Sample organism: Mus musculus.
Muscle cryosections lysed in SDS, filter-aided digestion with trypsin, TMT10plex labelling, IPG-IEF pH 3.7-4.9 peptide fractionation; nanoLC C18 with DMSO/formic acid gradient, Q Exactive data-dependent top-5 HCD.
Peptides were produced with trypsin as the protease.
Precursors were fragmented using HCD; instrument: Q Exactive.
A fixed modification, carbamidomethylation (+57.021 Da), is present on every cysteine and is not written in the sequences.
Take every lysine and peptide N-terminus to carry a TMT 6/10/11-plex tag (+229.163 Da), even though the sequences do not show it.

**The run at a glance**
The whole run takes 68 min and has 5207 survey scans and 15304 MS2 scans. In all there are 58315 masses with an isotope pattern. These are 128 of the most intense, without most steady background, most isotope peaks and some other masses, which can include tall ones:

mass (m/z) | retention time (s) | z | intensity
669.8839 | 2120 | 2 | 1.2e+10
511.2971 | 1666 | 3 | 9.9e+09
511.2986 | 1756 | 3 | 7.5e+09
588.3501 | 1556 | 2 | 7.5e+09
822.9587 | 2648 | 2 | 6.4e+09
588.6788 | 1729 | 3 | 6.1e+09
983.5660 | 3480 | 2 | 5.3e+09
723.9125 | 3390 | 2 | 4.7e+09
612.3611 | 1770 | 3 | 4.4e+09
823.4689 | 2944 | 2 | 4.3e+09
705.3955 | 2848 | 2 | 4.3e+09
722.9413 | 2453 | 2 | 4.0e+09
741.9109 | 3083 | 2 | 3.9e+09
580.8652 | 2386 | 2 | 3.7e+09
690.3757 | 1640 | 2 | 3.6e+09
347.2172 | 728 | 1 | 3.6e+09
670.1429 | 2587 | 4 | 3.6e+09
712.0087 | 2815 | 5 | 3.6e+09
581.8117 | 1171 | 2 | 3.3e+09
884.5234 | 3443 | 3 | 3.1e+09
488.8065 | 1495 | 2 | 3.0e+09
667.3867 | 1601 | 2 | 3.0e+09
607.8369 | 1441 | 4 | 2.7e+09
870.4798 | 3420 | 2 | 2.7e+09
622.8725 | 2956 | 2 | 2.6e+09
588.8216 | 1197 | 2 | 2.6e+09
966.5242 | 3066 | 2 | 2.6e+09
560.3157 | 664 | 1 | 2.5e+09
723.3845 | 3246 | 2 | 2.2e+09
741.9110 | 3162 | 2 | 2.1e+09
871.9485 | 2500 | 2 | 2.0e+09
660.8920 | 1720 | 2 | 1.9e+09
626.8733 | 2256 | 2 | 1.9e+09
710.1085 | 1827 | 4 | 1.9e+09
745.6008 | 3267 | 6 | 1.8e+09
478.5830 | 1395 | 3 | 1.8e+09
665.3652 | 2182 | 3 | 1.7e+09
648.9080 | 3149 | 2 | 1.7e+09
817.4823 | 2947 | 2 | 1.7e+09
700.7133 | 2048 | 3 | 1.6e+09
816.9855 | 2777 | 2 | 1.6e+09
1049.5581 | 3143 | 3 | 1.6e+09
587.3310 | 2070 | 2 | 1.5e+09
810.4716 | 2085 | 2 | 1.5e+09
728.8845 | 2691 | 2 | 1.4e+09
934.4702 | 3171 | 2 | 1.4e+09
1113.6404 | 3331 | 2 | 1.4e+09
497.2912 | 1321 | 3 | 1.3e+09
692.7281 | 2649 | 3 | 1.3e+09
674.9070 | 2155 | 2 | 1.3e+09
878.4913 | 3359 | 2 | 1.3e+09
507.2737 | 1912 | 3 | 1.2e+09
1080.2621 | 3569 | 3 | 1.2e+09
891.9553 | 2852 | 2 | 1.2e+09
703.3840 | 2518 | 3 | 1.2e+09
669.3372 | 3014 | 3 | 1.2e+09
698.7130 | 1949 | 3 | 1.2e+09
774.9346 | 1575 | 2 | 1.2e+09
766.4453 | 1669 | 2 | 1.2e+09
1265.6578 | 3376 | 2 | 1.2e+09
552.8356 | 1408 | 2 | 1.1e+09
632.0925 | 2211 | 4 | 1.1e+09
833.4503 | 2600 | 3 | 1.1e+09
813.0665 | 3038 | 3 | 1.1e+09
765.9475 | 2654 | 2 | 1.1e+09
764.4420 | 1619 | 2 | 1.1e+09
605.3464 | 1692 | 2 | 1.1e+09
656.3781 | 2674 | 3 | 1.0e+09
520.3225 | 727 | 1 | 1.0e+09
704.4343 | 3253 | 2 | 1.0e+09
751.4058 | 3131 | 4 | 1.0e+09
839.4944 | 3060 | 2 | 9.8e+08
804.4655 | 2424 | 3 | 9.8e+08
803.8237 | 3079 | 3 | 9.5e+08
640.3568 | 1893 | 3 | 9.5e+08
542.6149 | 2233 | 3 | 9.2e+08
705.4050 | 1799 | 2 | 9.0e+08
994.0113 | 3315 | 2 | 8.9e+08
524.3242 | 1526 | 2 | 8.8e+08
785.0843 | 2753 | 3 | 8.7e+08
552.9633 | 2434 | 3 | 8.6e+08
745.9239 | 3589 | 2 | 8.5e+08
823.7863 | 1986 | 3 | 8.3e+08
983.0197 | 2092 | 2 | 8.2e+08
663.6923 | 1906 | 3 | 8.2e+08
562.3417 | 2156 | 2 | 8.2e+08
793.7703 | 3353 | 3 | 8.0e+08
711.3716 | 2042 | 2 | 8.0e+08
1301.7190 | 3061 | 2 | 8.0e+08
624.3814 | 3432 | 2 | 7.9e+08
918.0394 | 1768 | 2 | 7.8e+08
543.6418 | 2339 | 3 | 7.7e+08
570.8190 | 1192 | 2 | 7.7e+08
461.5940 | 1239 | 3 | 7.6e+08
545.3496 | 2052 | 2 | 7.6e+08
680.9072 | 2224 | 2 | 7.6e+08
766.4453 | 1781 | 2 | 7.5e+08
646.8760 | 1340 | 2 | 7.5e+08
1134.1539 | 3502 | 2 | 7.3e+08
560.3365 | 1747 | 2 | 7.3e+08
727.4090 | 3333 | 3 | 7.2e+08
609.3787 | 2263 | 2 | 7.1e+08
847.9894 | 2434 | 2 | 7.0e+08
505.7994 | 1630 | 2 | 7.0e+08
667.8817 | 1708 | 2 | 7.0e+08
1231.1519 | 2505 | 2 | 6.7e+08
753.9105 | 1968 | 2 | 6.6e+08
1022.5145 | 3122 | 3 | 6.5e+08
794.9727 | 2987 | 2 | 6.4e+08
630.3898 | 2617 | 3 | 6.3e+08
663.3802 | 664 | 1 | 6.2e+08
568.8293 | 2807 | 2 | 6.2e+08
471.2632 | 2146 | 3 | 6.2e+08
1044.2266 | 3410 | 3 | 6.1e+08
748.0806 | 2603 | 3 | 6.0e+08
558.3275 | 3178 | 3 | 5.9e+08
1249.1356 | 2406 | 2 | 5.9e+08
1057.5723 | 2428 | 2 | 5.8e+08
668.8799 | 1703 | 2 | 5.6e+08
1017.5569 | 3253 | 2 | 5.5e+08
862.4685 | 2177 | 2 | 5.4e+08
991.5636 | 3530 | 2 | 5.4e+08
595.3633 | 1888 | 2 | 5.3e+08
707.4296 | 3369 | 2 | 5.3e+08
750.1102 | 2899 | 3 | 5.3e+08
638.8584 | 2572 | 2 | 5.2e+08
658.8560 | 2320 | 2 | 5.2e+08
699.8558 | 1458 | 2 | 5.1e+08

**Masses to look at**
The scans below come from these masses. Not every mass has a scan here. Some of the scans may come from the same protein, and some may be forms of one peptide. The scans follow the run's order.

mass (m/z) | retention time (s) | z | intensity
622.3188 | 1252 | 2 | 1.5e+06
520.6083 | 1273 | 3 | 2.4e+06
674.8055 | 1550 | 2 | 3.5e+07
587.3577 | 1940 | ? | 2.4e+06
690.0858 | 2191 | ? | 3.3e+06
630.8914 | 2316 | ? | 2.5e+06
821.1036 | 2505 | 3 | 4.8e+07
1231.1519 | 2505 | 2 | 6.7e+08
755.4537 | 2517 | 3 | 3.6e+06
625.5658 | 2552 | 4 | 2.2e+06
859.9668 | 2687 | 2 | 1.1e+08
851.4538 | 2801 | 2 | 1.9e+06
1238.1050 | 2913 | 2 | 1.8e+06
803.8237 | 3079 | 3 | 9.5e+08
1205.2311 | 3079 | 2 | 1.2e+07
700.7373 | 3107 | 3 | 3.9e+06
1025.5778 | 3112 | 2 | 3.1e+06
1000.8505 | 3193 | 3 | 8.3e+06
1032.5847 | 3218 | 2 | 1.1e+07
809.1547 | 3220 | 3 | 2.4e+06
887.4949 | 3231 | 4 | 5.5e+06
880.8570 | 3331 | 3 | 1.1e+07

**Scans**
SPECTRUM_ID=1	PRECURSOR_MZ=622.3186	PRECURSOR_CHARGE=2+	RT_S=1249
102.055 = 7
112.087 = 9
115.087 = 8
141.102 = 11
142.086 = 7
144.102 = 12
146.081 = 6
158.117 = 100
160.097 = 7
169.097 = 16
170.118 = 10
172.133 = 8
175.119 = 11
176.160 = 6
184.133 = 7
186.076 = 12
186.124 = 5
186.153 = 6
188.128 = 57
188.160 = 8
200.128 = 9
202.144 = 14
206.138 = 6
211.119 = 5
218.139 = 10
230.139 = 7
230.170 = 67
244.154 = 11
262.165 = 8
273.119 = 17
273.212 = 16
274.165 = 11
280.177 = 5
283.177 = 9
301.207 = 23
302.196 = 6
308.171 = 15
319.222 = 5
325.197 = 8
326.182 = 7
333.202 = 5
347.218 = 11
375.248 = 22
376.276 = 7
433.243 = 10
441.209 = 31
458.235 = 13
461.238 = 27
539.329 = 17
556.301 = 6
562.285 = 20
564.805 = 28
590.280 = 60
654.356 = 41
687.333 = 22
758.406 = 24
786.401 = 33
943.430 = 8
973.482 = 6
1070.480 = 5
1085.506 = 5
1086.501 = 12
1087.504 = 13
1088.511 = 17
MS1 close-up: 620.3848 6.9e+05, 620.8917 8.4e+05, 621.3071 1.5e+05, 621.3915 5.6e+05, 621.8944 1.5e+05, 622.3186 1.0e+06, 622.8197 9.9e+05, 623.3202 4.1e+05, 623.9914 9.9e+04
Ion assignments: imm(E) (102.06) | imm(R-NH3) (112.09) | tag ion (230.17) | y2-NH3 (273.12) | a1 (273.21) | b1 (301.21) | internal-PAR (325.20) | a2 (433.24) | y4-NH3 (441.21) | y4 (458.24) | b2 (461.24) | a3 (562.29) | b3 (590.28) | y6 (654.36) | b4 (687.33) | a5 (758.41) | b5 (786.40) | y8 (943.43)
Top candidate: ACEPVPARD - confident
Source protein: Titin (Ttn, A2ASS6)

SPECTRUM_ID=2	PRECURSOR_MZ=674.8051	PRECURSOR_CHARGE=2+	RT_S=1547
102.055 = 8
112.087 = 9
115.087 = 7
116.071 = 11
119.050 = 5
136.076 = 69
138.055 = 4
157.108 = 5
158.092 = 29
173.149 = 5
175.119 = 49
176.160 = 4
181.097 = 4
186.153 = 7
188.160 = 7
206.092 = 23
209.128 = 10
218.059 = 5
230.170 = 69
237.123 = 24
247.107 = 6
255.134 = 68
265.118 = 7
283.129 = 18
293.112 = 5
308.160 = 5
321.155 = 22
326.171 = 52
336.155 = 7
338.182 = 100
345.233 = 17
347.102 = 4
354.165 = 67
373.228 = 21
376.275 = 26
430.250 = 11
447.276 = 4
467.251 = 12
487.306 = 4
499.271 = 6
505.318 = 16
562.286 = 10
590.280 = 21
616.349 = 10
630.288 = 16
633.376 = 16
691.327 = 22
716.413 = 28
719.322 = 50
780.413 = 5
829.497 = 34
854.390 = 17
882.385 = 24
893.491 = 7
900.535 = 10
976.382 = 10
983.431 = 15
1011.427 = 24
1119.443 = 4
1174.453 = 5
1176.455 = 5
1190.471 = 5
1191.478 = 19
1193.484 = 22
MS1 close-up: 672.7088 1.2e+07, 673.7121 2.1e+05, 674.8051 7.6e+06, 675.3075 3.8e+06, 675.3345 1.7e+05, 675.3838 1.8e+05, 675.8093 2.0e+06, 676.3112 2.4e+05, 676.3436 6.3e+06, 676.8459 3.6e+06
Ion assignments: imm(E) (102.06) | imm(R-NH3) (112.09) | imm(Y) (136.08) | y1-H2O (157.11) | y1-NH3 (158.09) | y1 (175.12) | tag ion (230.17) | y2-NH3 (321.16) | y2 (338.18) | a1 (345.23) | internal-GCE (347.10) | b1 (373.23) | b2 (430.25) | a3 (562.29) | b3 (590.28) | y4 (630.29) | a4 (691.33) | b4 (719.32) | a5 (854.39) | b5 (882.39) | y7 (976.38) | a6 (983.43) | b6 (1011.43)
Top candidate: E(+14.02)GCEYEYR - probable
Source protein: Titin (Ttn, A2ASS6)

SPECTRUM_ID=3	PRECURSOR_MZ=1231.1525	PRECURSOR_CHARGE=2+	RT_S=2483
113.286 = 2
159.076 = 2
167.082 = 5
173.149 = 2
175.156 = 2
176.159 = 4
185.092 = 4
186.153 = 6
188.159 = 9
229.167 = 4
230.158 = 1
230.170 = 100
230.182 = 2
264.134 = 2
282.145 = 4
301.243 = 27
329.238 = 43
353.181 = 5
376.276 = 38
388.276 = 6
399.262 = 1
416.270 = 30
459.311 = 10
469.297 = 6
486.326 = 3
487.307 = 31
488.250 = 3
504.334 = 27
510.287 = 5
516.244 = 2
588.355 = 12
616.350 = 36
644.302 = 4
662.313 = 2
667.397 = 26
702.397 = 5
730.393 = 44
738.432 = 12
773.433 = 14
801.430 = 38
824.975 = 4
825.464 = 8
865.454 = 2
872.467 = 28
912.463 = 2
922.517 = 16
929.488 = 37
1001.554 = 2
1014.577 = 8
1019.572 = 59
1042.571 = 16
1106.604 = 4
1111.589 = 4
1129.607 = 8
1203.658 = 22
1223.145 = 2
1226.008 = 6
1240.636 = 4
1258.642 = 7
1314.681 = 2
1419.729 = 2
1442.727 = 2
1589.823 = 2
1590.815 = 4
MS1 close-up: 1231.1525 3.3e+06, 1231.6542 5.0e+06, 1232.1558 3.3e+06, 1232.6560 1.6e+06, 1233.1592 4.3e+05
Ion assignments: internal-SA (159.08) | internal-PS-H2O (167.08) | internal-PS (185.09) | tag ion (230.17) | internal-PSP-H2O (264.13) | internal-PSP (282.15) | a1 (301.24) | b1 (329.24) | internal-PPSA (353.18) | y1 (376.28) | a2 (388.28) | b2 (416.27) | a3 (459.31) | b3-H2O (469.30) | y2-H2O (486.33) | b3 (487.31) | y2 (504.33) | internal-PPSAY (516.24) | a4 (588.36) | b4 (616.35) | internal-PPSAYQ (644.30) | y3 (667.40) | a5 (702.40) | b5 (730.39) | y4 (738.43) | a6 (773.43) | b6 (801.43) | y5 (825.46) | b7 (872.47) | b8-NH3 (912.46) | y6 (922.52) | b8 (929.49) | y7-H2O (1001.55) | a9 (1014.58) | y7 (1019.57) | b9 (1042.57) | y8 (1106.60) | b10-H2O (1111.59) | b10 (1129.61) | y9 (1203.66) | b11-H2O (1240.64) | b11 (1258.64) | y10-H2O (1314.68) | y11 (1419.73) | b13 (1442.73) | y13 (1589.82)
Top candidate: VSAENAAGLSEPSPPSAYQK - confident
Source protein: Titin (Ttn, A2ASS6)

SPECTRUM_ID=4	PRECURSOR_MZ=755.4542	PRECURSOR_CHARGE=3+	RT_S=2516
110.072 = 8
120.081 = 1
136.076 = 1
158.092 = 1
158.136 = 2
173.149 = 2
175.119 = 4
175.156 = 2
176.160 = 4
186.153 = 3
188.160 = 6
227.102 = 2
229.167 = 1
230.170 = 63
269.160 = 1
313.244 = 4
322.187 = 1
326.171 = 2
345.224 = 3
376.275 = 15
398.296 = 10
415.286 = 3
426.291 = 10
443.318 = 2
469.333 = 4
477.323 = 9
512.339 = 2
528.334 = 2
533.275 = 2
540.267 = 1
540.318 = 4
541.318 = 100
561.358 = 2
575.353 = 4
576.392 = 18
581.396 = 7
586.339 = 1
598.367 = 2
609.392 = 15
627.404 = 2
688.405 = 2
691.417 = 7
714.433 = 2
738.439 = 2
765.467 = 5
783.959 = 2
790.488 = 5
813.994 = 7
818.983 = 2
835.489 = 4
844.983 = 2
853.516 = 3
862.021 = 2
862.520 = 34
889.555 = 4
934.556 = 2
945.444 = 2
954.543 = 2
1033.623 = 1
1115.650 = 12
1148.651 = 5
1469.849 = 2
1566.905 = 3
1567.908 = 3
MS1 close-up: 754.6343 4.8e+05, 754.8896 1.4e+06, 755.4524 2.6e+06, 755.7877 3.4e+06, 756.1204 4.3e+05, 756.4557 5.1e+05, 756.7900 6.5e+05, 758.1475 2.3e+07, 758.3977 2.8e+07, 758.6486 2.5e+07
Ion assignments: internal-PE (227.10) | tag ion (230.17) | internal-PEV (326.17) | y1 (376.28) | a2 (398.30) | internal-GK (415.29) | b2 (426.29) | y2 (477.32) | internal-PGK (512.34) | internal-PEVVD (540.27) | b3 (541.32) | b7(2+) (575.35) | y3 (576.39) | internal-PPGK (609.39) | b9(2+) (688.41) | y4 (691.42) | internal-PGKPE (738.44) | y10(2+) (765.47) | y5 (790.49) | y11(2+) (813.99) | internal-PPGKPE (835.49) | b12(2+) (844.98) | y12-H2O(2+) (853.52) | y12(2+) (862.52) | y6 (889.56) | y8 (1115.65)
Top candidate: PVDPPGKPEVVDVTK - confident
Source protein: Titin (Ttn, A2ASS6)

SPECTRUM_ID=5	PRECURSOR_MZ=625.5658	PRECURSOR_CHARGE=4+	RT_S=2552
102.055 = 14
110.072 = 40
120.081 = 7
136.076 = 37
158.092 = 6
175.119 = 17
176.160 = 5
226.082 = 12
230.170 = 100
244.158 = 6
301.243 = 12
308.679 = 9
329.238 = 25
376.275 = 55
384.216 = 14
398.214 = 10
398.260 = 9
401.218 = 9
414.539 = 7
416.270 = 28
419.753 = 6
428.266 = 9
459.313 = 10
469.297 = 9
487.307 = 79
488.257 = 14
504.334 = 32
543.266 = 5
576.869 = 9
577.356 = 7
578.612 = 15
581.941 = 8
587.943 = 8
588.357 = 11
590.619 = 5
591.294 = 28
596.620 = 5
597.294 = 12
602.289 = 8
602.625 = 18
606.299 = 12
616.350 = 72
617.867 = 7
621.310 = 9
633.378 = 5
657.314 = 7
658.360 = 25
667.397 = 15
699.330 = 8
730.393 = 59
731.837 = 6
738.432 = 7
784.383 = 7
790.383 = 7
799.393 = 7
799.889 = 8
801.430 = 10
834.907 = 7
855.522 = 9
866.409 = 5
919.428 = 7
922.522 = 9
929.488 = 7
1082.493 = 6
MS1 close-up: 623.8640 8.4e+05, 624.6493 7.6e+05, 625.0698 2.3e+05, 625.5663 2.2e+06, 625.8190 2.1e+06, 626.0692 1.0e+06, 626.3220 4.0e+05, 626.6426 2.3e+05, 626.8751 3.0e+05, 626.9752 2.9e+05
Against scan 3, the neutral mass is about 37.94 Da heavier. The peaks in common include that scan's b5, b6, b8, y1, y2, y3, y4 and y6.
Ion assignments: imm(E) (102.06) | imm(Y) (136.08) | tag ion (230.17) | y2-NH3(2+) (244.16) | a1 (301.24) | b1 (329.24) | y1 (376.28) | b2-H2O (398.26) | b2 (416.27) | a3 (459.31) | b3-H2O (469.30) | b3 (487.31) | y2 (504.33) | a4 (588.36) | b4 (616.35) | parent-NH3(4+) (621.31) | y3 (667.40) | b5 (730.39) | y4 (738.43) | b6 (801.43) | y6 (922.52) | b8 (929.49)
Top candidate: VSAENAAGLSEPSPPSAYQK, carrying a calcium ion in place of two protons (+37.947 Da) at an undetermined site - probable
Source protein: Titin (Ttn, A2ASS6)

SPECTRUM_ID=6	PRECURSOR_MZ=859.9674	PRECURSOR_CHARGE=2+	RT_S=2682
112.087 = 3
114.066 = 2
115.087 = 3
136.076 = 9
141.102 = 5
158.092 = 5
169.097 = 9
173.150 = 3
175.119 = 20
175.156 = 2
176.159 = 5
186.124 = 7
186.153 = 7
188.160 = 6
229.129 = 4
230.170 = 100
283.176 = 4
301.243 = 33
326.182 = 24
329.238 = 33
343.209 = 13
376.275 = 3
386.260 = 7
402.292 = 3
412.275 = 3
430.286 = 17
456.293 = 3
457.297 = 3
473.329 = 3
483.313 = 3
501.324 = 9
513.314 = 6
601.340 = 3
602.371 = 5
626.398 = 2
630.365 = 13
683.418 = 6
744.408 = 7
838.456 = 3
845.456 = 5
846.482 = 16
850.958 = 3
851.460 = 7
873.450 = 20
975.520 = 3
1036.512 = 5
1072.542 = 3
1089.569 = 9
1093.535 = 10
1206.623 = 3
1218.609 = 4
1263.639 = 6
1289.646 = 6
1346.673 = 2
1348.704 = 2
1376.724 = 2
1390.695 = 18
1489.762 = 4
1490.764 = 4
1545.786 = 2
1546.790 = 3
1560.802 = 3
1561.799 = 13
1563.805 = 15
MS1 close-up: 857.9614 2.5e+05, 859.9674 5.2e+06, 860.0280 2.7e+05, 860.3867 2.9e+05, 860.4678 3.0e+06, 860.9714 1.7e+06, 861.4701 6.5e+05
Ion assignments: imm(R-NH3) (112.09) | imm(Y) (136.08) | internal-PA-CO (141.10) | y1-NH3 (158.09) | internal-PA (169.10) | y1 (175.12) | y2-NH3 (229.13) | tag ion (230.17) | a1 (301.24) | y3-NH3 (326.18) | b1 (329.24) | y3 (343.21) | a2 (402.29) | b2-H2O (412.28) | b2 (430.29) | y4 (456.29) | a3 (473.33) | b3-H2O (483.31) | b3 (501.32) | y5 (513.31) | a4 (602.37) | y6 (626.40) | b4 (630.37) | y7 (683.42) | b5 (744.41) | a6 (845.46) | y8 (846.48) | parent-H2O(2+) (850.96) | parent-NH3(2+) (851.46) | b6 (873.45) | y9 (975.52) | b7 (1036.51) | y10-NH3 (1072.54) | y10 (1089.57) | b8 (1093.54) | b9 (1206.62) | y11 (1218.61) | b10 (1263.64) | y12 (1289.65) | b11 (1376.72) | y13 (1390.70)
Top candidate: VTAENEYGIGLPAR - confident
Source protein: Titin (Ttn, A2ASS6)

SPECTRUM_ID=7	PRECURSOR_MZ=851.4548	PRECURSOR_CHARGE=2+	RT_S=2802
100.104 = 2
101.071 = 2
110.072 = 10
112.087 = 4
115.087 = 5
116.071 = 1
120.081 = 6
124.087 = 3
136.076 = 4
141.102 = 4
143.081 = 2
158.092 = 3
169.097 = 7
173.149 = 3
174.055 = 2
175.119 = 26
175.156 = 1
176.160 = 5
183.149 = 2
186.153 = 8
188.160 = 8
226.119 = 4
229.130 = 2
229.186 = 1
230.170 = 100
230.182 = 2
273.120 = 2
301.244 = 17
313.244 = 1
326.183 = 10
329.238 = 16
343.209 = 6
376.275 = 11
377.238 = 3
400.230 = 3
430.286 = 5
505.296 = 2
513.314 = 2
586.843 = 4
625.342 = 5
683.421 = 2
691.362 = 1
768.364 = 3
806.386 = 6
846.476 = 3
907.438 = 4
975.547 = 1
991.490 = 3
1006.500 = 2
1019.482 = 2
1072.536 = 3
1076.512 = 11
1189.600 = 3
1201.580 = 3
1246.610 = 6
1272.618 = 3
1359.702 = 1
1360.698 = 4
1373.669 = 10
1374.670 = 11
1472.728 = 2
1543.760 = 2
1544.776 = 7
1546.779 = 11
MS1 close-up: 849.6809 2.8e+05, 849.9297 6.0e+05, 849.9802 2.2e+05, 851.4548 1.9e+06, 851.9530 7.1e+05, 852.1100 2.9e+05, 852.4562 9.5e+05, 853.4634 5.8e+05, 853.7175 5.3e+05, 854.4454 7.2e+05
Compared with scan 6, the neutral mass is about 17.03 Da lighter. Recurring here: that scan's b1, b2, y1, y3, y5, y7 and y8. Shifted by that mass: that scan's b7 to 1019.48, b8 to 1076.51, b9 to 1189.60, b10 to 1246.61, b11 to 1359.70.
Ion assignments: imm(R-NH3) (112.09) | imm(Y) (136.08) | y1-NH3 (158.09) | y1 (175.12) | y2-NH3 (229.13) | tag ion (230.17) | a1 (301.24) | y3-NH3 (326.18) | b1 (329.24) | y3 (343.21) | b2 (430.29) | y5 (513.31) | y7 (683.42) | y8 (846.48) | a7 (991.49) | b7 (1019.48) | y10 (1072.54) | b8 (1076.51) | b9 (1189.60) | y11 (1201.58) | b10 (1246.61) | y12 (1272.62) | b11 (1359.70) | y13 (1373.67) | y13 iso1 (1374.67)
Top candidate: VTAEN(-17.03)EYGIGLPAR - likely
Source protein: Titin (Ttn, A2ASS6), if the peptide is right

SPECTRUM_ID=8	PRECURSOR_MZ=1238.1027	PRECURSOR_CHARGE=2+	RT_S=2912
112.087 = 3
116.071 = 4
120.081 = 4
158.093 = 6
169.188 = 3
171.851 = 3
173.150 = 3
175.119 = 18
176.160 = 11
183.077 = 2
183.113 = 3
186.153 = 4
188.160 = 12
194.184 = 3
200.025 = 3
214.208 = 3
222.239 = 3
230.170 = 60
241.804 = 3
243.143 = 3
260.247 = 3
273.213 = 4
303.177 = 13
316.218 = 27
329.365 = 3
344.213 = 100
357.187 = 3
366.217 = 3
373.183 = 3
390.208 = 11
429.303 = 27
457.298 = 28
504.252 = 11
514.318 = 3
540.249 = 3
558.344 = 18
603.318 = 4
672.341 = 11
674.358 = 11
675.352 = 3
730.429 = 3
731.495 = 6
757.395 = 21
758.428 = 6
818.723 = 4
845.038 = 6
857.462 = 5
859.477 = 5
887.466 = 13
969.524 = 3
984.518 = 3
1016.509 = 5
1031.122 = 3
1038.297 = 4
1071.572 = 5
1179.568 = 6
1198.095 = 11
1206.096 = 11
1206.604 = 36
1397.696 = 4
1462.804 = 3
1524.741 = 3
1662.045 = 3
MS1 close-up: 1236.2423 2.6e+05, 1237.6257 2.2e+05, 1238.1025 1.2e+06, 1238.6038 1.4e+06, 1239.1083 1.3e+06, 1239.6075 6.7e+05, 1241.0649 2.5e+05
Ion assignments: imm(R-NH3) (112.09) | imm(F) (120.08) | y1-NH3 (158.09) | y1 (175.12) | tag ion (230.17) | y3 (303.18) | a1 (316.22) | b1 (344.21) | y4-NH3 (373.18) | y4 (390.21) | a2 (429.30) | b2 (457.30) | y5 (504.25) | b3 (558.34) | y6 (603.32) | y7 (674.36) | a5 (730.43) | y8-CH4SO (757.40) | b5 (758.43) | a6 (859.48) | b6 (887.47) | y10-CH4SO (984.52) | b7 (1016.51) | b8 (1179.57) | y14-CH4SO (1524.74)
Top candidate: NLTE(+14.02)GEEYTFQVM(+15.99)AVNSAGR - probable
Source protein: Titin (Ttn, A2ASS6)

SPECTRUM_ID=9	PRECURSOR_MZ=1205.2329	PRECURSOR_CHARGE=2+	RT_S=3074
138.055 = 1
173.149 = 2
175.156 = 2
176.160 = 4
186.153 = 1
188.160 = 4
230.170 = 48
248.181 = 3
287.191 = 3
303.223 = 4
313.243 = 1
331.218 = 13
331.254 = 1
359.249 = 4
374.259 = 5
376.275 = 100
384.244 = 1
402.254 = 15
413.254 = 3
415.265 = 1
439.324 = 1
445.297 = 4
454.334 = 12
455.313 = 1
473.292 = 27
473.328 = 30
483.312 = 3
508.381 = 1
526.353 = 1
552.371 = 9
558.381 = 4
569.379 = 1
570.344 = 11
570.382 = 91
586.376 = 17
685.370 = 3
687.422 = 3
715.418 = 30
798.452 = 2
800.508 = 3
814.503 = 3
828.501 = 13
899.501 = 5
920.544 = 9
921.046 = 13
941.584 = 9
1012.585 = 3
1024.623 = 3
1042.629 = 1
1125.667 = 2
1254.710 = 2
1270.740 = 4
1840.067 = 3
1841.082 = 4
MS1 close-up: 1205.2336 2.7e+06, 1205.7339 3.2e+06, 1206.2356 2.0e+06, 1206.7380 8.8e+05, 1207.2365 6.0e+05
Ion assignments: tag ion (230.17) | a1 (303.22) | b1 (331.22) | y1-NH3 (359.25) | a2 (374.26) | y1 (376.28) | b2-H2O (384.24) | b2 (402.25) | a3 (445.30) | b3 (473.29) | y2 (473.33) | y3-H2O (552.37) | a4 (558.38) | internal-DKP (570.34) | y3 (570.38) | b4 (586.38) | internal-DKPD (685.37) | a5 (687.42) | b5 (715.42) | a6 (800.51) | b11(2+) (814.50) | b6 (828.50) | b13(2+) (920.54) | b13(2+) iso1 (921.05) | b7 (941.58) | b8-H2O (1024.62) | b8 (1042.63) | b10 (1270.74) | b13 (1840.07) | b13 iso1 (1841.08)
Top candidate: TAAIEIITLDKPDPPK - confident
Source protein: Titin (Ttn, A2ASS6)

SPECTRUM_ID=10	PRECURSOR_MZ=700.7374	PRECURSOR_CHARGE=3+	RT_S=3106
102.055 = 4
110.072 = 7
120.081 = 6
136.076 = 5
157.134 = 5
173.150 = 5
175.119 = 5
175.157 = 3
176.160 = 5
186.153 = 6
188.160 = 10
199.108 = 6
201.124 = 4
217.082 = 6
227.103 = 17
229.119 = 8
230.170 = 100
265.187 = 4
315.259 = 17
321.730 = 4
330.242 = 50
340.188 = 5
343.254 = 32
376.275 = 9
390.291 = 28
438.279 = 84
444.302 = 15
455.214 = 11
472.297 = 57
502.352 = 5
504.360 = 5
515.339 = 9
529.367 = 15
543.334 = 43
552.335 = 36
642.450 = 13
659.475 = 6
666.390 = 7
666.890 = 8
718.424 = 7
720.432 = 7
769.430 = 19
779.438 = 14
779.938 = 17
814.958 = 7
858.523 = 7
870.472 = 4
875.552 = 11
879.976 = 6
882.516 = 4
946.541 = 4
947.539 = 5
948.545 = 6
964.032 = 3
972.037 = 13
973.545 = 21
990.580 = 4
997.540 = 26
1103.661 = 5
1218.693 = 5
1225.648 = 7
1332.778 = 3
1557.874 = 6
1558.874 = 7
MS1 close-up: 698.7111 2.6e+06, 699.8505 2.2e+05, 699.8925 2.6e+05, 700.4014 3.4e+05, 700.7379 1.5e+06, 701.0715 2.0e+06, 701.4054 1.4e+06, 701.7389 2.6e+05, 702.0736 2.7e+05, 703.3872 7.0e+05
Ion assignments: imm(E) (102.06) | internal-PE-CO (199.11) | internal-LD-CO (201.12) | internal-SE (217.08) | internal-PE (227.10) | internal-LD (229.12) | tag ion (230.17) | y2-NH3(2+) (265.19) | a1 (315.26) | y3-NH3(2+) (321.73) | y3(2+) (330.24) | internal-PEL (340.19) | b1 (343.25) | y1 (376.28) | y5(2+) (438.28) | a2 (444.30) | internal-PELD (455.21) | b2 (472.30) | a3 (515.34) | y2-NH3 (529.37) | b3 (543.33) | y7(2+) (552.34) | y3-NH3 (642.45) | y3 (659.48) | y9(2+) (666.39) | y9(2+) iso1 (666.89) | b5 (769.43) | y11(2+) (779.44) | y11(2+) iso1 (779.94) | y12(2+) (814.96) | y5-NH3 (858.52) | y13-H2O(2+) (870.47) | y5 (875.55) | b6 (882.52) | y6-NH3 (973.55) | y6 (990.58) | b7 (997.54) | y7 (1103.66) | y8 (1218.69) | b9 (1225.65) | y11 (1557.87) | y11 iso1 (1558.87)
Top candidate: LEAPELDLDSELR(+14.02)K - probable
Source protein: Titin (Ttn, A2ASS6)

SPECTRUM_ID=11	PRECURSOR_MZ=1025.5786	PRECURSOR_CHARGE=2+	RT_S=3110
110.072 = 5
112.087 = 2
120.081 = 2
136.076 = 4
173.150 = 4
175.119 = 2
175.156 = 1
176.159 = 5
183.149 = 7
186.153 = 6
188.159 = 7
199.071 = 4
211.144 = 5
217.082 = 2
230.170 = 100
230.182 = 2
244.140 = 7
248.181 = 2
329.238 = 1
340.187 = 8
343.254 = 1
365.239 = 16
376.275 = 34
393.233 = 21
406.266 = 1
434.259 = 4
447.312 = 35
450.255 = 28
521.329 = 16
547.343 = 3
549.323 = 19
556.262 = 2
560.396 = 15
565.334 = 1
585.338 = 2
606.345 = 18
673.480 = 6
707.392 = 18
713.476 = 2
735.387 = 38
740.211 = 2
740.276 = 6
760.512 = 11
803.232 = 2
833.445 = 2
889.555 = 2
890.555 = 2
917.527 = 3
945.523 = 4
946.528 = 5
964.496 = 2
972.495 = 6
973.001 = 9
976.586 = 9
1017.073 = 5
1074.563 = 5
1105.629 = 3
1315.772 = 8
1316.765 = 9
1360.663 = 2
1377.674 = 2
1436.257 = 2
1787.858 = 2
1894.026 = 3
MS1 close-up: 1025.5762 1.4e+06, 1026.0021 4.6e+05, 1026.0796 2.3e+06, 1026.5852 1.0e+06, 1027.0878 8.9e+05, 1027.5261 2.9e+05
Ion assignments: imm(Y) (136.08) | internal-PL-CO (183.15) | internal-ES-H2O (199.07) | internal-PL (211.14) | internal-ES (217.08) | tag ion (230.17) | internal-EPL (340.19) | a1 (365.24) | y1 (376.28) | b1 (393.23) | y2 (447.31) | b2 (450.26) | a3 (521.33) | b3 (549.32) | internal-PLESE (556.26) | y3 (560.40) | b4 (606.35) | y4 (673.48) | a5 (707.39) | b5 (735.39) | y5 (760.51) | y6 (889.56) | y6 iso1 (890.56) | a7 (917.53) | b7 (945.52) | b7 iso1 (946.53) | y7 (976.59) | b8 (1074.56) | y8 (1105.63) | y10 (1315.77) | y10 iso1 (1316.77) | b11 (1377.67)
Top candidate: YGVGEPLESESLIAK - confident
Source protein: Titin (Ttn, A2ASS6)

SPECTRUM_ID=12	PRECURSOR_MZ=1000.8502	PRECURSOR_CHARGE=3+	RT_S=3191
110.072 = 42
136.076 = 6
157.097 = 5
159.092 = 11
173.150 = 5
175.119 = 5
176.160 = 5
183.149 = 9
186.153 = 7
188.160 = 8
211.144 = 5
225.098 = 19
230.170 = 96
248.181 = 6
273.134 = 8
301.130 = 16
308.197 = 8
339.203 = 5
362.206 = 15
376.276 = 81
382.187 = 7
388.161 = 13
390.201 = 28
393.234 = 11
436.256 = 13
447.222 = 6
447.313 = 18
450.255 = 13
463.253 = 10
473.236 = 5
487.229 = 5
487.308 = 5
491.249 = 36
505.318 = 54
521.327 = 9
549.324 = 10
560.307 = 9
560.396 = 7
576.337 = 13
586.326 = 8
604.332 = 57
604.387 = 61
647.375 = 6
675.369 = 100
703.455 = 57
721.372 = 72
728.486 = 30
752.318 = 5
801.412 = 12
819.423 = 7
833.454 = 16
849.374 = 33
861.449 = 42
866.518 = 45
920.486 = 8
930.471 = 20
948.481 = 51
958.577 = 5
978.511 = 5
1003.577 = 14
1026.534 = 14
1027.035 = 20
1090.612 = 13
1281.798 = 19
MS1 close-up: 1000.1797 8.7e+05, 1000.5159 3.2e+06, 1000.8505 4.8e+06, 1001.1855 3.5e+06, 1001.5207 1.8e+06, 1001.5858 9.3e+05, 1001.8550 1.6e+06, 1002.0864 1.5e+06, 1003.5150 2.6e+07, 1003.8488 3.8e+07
Ion assignments: imm(H) (110.07) | imm(Y) (136.08) | imm(W) (159.09) | internal-PL-CO (183.15) | internal-PL (211.14) | internal-SH (225.10) | tag ion (230.17) | internal-HY-CO (273.13) | internal-HY (301.13) | internal-PPL (308.20) | a1 (362.21) | y1 (376.28) | internal-SHY (388.16) | b1 (390.20) | a2 (463.25) | b2-H2O (473.24) | internal-SHYV (487.23) | y2-H2O (487.31) | b2 (491.25) | y2 (505.32) | a3 (576.34) | b3-H2O (586.33) | b3 (604.33) | y3 (604.39) | a4 (647.38) | b4 (675.37) | y4 (703.46) | a5 (833.45) | b5 (861.45) | y5 (866.52) | a6 (920.49) | b6-H2O (930.47) | b6 (948.48) | y6 (1003.58) | y17(2+) (1027.04) | y7 (1090.61)
Top candidate: CTLAWSPPLQ(-17.03)DGGSDISHYVVEK - unlikely
Source protein: Titin (Ttn, A2ASS6), if the peptide is right

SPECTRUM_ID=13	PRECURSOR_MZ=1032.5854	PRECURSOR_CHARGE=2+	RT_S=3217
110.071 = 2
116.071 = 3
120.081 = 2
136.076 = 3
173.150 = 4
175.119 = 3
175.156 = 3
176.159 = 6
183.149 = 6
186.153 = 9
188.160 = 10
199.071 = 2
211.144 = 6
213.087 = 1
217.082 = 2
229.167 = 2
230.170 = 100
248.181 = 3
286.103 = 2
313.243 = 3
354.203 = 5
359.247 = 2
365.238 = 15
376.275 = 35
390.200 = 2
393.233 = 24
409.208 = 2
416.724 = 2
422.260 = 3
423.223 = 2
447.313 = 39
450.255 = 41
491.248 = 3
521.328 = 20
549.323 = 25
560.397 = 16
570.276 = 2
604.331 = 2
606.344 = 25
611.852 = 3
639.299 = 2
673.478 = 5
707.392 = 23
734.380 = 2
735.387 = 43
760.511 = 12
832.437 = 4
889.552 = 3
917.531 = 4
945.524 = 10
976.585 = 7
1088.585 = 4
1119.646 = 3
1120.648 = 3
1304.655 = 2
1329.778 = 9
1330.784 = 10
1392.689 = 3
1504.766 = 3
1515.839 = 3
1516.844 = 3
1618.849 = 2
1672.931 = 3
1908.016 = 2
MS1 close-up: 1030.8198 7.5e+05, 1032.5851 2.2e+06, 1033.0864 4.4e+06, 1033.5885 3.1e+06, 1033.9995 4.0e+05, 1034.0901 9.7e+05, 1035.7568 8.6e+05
Compared with scan 11, the neutral mass is about 14.01 Da heavier. The peaks in common include scan 11's b7, y1, y2, y3, y4, y5, y6 and y7. Shifted by that mass: that scan's b8 to 1088.59, y8 to 1119.65, y10 to 1329.78.
Ion assignments: imm(Y) (136.08) | internal-PL-CO (183.15) | internal-SE-H2O (199.07) | internal-PL (211.14) | internal-SE (217.08) | tag ion (230.17) | internal-PLE(+14.02) (354.20) | y1-NH3 (359.25) | a1 (365.24) | y1 (376.28) | b1 (393.23) | a2 (422.26) | y2 (447.31) | b2 (450.26) | a3 (521.33) | b3 (549.32) | y3 (560.40) | internal-PLE(+14.02)SE (570.28) | b4 (606.34) | y4 (673.48) | a5 (707.39) | b5 (735.39) | y5 (760.51) | b6 (832.44) | y6 (889.55) | a7 (917.53) | b7 (945.52) | y7 (976.59) | b8 (1088.59) | y8 (1119.65) | y8 iso1 (1120.65) | b10 (1304.66) | y10 (1329.78) | y10 iso1 (1330.78) | b12 (1504.77) | y12 (1515.84) | y12 iso1 (1516.84)
Top candidate: YGVGEPLE(+14.02)SESLIAK - probable
Source protein: Titin (Ttn, A2ASS6)

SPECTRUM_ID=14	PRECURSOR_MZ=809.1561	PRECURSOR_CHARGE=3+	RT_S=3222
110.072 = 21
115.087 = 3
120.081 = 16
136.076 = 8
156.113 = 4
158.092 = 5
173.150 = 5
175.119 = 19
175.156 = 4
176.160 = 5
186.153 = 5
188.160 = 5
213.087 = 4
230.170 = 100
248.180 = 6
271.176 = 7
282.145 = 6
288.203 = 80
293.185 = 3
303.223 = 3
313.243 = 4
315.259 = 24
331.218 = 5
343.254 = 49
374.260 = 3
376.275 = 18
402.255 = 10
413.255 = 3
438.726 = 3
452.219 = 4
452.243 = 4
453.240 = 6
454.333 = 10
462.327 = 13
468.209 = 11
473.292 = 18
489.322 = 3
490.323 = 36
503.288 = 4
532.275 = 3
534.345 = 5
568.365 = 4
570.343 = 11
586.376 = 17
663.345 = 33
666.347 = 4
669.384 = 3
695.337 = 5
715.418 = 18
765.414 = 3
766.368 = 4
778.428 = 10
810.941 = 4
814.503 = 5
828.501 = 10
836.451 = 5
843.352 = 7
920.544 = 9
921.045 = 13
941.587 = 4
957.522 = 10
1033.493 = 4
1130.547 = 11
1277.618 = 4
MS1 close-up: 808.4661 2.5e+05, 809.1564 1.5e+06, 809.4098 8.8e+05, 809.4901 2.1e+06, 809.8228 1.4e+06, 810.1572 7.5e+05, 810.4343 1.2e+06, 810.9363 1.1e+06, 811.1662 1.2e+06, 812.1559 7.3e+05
Against scan 9, this peptide measures about 16.00 Da heavier. Shared peaks include scan 9's b3, b4, b5, b6, b7, b11(2+), b13(2+) and y1. Moved by the same mass: that scan's y2 to 489.32.
Ion assignments: tag ion (230.17) | a1 (303.22) | b1 (331.22) | a2 (374.26) | y1 (376.28) | b2 (402.26) | b3 (473.29) | y2 (489.32) | b4-H2O (568.37) | b4 (586.38) | b5 (715.42) | b11(2+) (814.50) | b6 (828.50) | b13(2+) (920.54) | b13(2+) iso1 (921.05) | b7 (941.59)
Top candidate: TAAIEIITLDKPDPP(+15.99)K - likely
Source protein: Titin (Ttn, A2ASS6), if the peptide is right

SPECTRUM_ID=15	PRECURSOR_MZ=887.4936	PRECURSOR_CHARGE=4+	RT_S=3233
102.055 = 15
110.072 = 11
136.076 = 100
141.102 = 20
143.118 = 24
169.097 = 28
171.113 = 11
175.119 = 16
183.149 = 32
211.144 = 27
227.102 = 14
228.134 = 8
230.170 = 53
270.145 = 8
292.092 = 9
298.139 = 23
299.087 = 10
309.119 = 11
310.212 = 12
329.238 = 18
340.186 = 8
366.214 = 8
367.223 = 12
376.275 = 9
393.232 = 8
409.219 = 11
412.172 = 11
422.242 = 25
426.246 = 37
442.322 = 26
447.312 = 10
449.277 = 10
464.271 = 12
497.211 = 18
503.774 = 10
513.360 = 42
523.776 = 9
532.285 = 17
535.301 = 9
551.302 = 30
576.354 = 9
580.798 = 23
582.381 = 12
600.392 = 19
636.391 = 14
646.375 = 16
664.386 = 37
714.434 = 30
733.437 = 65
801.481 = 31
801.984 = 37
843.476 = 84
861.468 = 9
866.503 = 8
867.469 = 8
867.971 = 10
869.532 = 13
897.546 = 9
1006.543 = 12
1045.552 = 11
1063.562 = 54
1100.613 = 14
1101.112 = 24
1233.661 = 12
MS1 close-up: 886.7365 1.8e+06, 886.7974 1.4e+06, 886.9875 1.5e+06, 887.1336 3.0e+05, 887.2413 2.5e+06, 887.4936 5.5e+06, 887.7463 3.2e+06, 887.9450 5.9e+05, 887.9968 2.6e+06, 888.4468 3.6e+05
Ion assignments: imm(E) (102.06) | imm(Y) (136.08) | internal-PA-CO (141.10) | internal-GI-CO (143.12) | internal-PA (169.10) | internal-GI (171.11) | y1 (175.12) | internal-LP-CO (183.15) | internal-LP (211.14) | internal-EP (227.10) | internal-GIG (228.13) | tag ion (230.17) | internal-PAE (298.14) | b1 (329.24) | y7(2+) (367.22) | y4-NH3 (409.22) | y4 (426.25) | b2 (442.32) | b3 (513.36) | b4-H2O (582.38) | b4 (600.39) | b5 (714.43) | y7 (733.44) | y13(2+) (801.48) | y13(2+) iso1 (801.98) | b6 (843.48) | internal-PVKVSE (869.53) | b7 (1006.54) | b8-H2O (1045.55) | b8 (1063.56) | y19(2+) (1100.61) | y19(2+) iso1 (1101.11) | b10 (1233.66)
Top candidate: VLASNEYGIGLPAETAEPVKVSEPPLPPGR at M+1 - confident
Source protein: Titin (Ttn, A2ASS6)

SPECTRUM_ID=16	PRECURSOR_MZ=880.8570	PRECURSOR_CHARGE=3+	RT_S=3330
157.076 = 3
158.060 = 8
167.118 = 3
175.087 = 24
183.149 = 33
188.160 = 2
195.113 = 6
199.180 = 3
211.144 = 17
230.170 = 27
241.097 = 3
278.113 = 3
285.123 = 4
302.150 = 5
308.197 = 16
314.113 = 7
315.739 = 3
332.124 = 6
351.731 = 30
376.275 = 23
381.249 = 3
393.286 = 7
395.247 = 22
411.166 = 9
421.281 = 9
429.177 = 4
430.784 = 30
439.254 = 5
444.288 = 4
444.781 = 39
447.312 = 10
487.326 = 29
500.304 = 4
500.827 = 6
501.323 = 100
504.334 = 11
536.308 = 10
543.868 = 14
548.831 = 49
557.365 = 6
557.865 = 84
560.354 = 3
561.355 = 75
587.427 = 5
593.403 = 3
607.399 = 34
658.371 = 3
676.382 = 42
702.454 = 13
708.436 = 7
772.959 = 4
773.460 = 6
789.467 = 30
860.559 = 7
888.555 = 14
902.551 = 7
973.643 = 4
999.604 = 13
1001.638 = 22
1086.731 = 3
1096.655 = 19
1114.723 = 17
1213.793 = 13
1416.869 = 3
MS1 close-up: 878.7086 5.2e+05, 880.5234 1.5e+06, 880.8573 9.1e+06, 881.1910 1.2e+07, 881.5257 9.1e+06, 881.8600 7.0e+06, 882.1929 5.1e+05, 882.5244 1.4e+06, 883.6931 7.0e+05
Ion assignments: internal-PP-CO (167.12) | internal-PI-CO (183.15) | internal-PP (195.11) | internal-PI (211.14) | tag ion (230.17) | internal-VW(+15.99) (302.15) | internal-PPI (308.20) | internal-W(+15.99)E-H2O (314.11) | internal-W(+15.99)E (332.12) | b2(2+) (351.73) | y1 (376.28) | b3(2+) (395.25) | internal-W(+15.99)EP-H2O (411.17) | internal-PPII (421.28) | internal-W(+15.99)EP (429.18) | internal-PIID (439.25) | b4(2+) (444.78) | y2 (447.31) | y8(2+) (500.30) | b5(2+) (501.32) | y3 (504.33) | internal-PPIID (536.31) | y9(2+) (548.83) | b6(2+) (557.87) | y4 (561.36) | b1 (587.43) | b7(2+) (607.40) | y5-H2O (658.37) | y5 (676.38) | b2 (702.45) | b8(2+) (708.44) | b9(2+) (772.96) | b9(2+) iso1 (773.46) | y6 (789.47) | a4 (860.56) | b4 (888.56) | y7 (902.55) | a5 (973.64) | y8 (999.60) | b5 (1001.64) | a6 (1086.73) | y9 (1096.66) | b6 (1114.72) | b7 (1213.79)
Top candidate: KDSVLLVW(+15.99)EPPIIDGGAK - probable
Source protein: Titin (Ttn, A2ASS6)

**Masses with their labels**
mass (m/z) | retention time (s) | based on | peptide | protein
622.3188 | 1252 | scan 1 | ACEPVPARD | Ttn
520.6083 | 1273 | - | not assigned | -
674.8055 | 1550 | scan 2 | E(+14.02)GCEYEYR | Ttn
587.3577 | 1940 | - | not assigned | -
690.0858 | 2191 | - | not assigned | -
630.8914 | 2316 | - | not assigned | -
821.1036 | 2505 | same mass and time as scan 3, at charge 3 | VSAENAAGLSEPSPPSAYQK | Ttn
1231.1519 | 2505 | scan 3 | VSAENAAGLSEPSPPSAYQK | Ttn
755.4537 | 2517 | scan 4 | PVDPPGKPEVVDVTK | Ttn
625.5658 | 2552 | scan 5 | VSAENAAGLSEPSPPSAYQK with a calcium ion in place of two protons (+37.947 Da) (unlocalised) | Ttn
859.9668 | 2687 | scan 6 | VTAENEYGIGLPAR | Ttn
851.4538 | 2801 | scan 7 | VTAEN(-17.03)EYGIGLPAR (uncertain) | Ttn, if the peptide is right
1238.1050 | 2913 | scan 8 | NLTE(+14.02)GEEYTFQVM(+15.99)AVNSAGR | Ttn
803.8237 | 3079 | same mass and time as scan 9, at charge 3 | TAAIEIITLDKPDPPK | Ttn
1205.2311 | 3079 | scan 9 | TAAIEIITLDKPDPPK | Ttn
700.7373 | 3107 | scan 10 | LEAPELDLDSELR(+14.02)K | Ttn
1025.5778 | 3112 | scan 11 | YGVGEPLESESLIAK | Ttn
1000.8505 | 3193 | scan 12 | CTLAWSPPLQ(-17.03)DGGSDISHYVVEK (only a guess) | Ttn, if the peptide is right
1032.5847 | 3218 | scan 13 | YGVGEPLE(+14.02)SESLIAK | Ttn
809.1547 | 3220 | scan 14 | TAAIEIITLDKPDPP(+15.99)K (uncertain) | Ttn, if the peptide is right
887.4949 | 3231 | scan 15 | VLASNEYGIGLPAETAEPVKVSEPPLPPGR at M+1 | Ttn
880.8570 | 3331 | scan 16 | KDSVLLVW(+15.99)EPPIIDGGAK | Ttn

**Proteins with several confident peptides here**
- Scans 1, 2, 3, 4, 5, 6, 8, 9, 10, 11, 13, 15 and 16: 11 peptides of Titin (Ttn, A2ASS6). These scans cover residues 20978-20992, 22815-22834, 24506-24520, 24600-24619, 24896-24909, 25101-25116, 25808-25821, 25918-25935, 27061-27090, 27464-27472 and 27838-27845 of its 35213 residues. Scans 7, 12 and 14 may belong here too.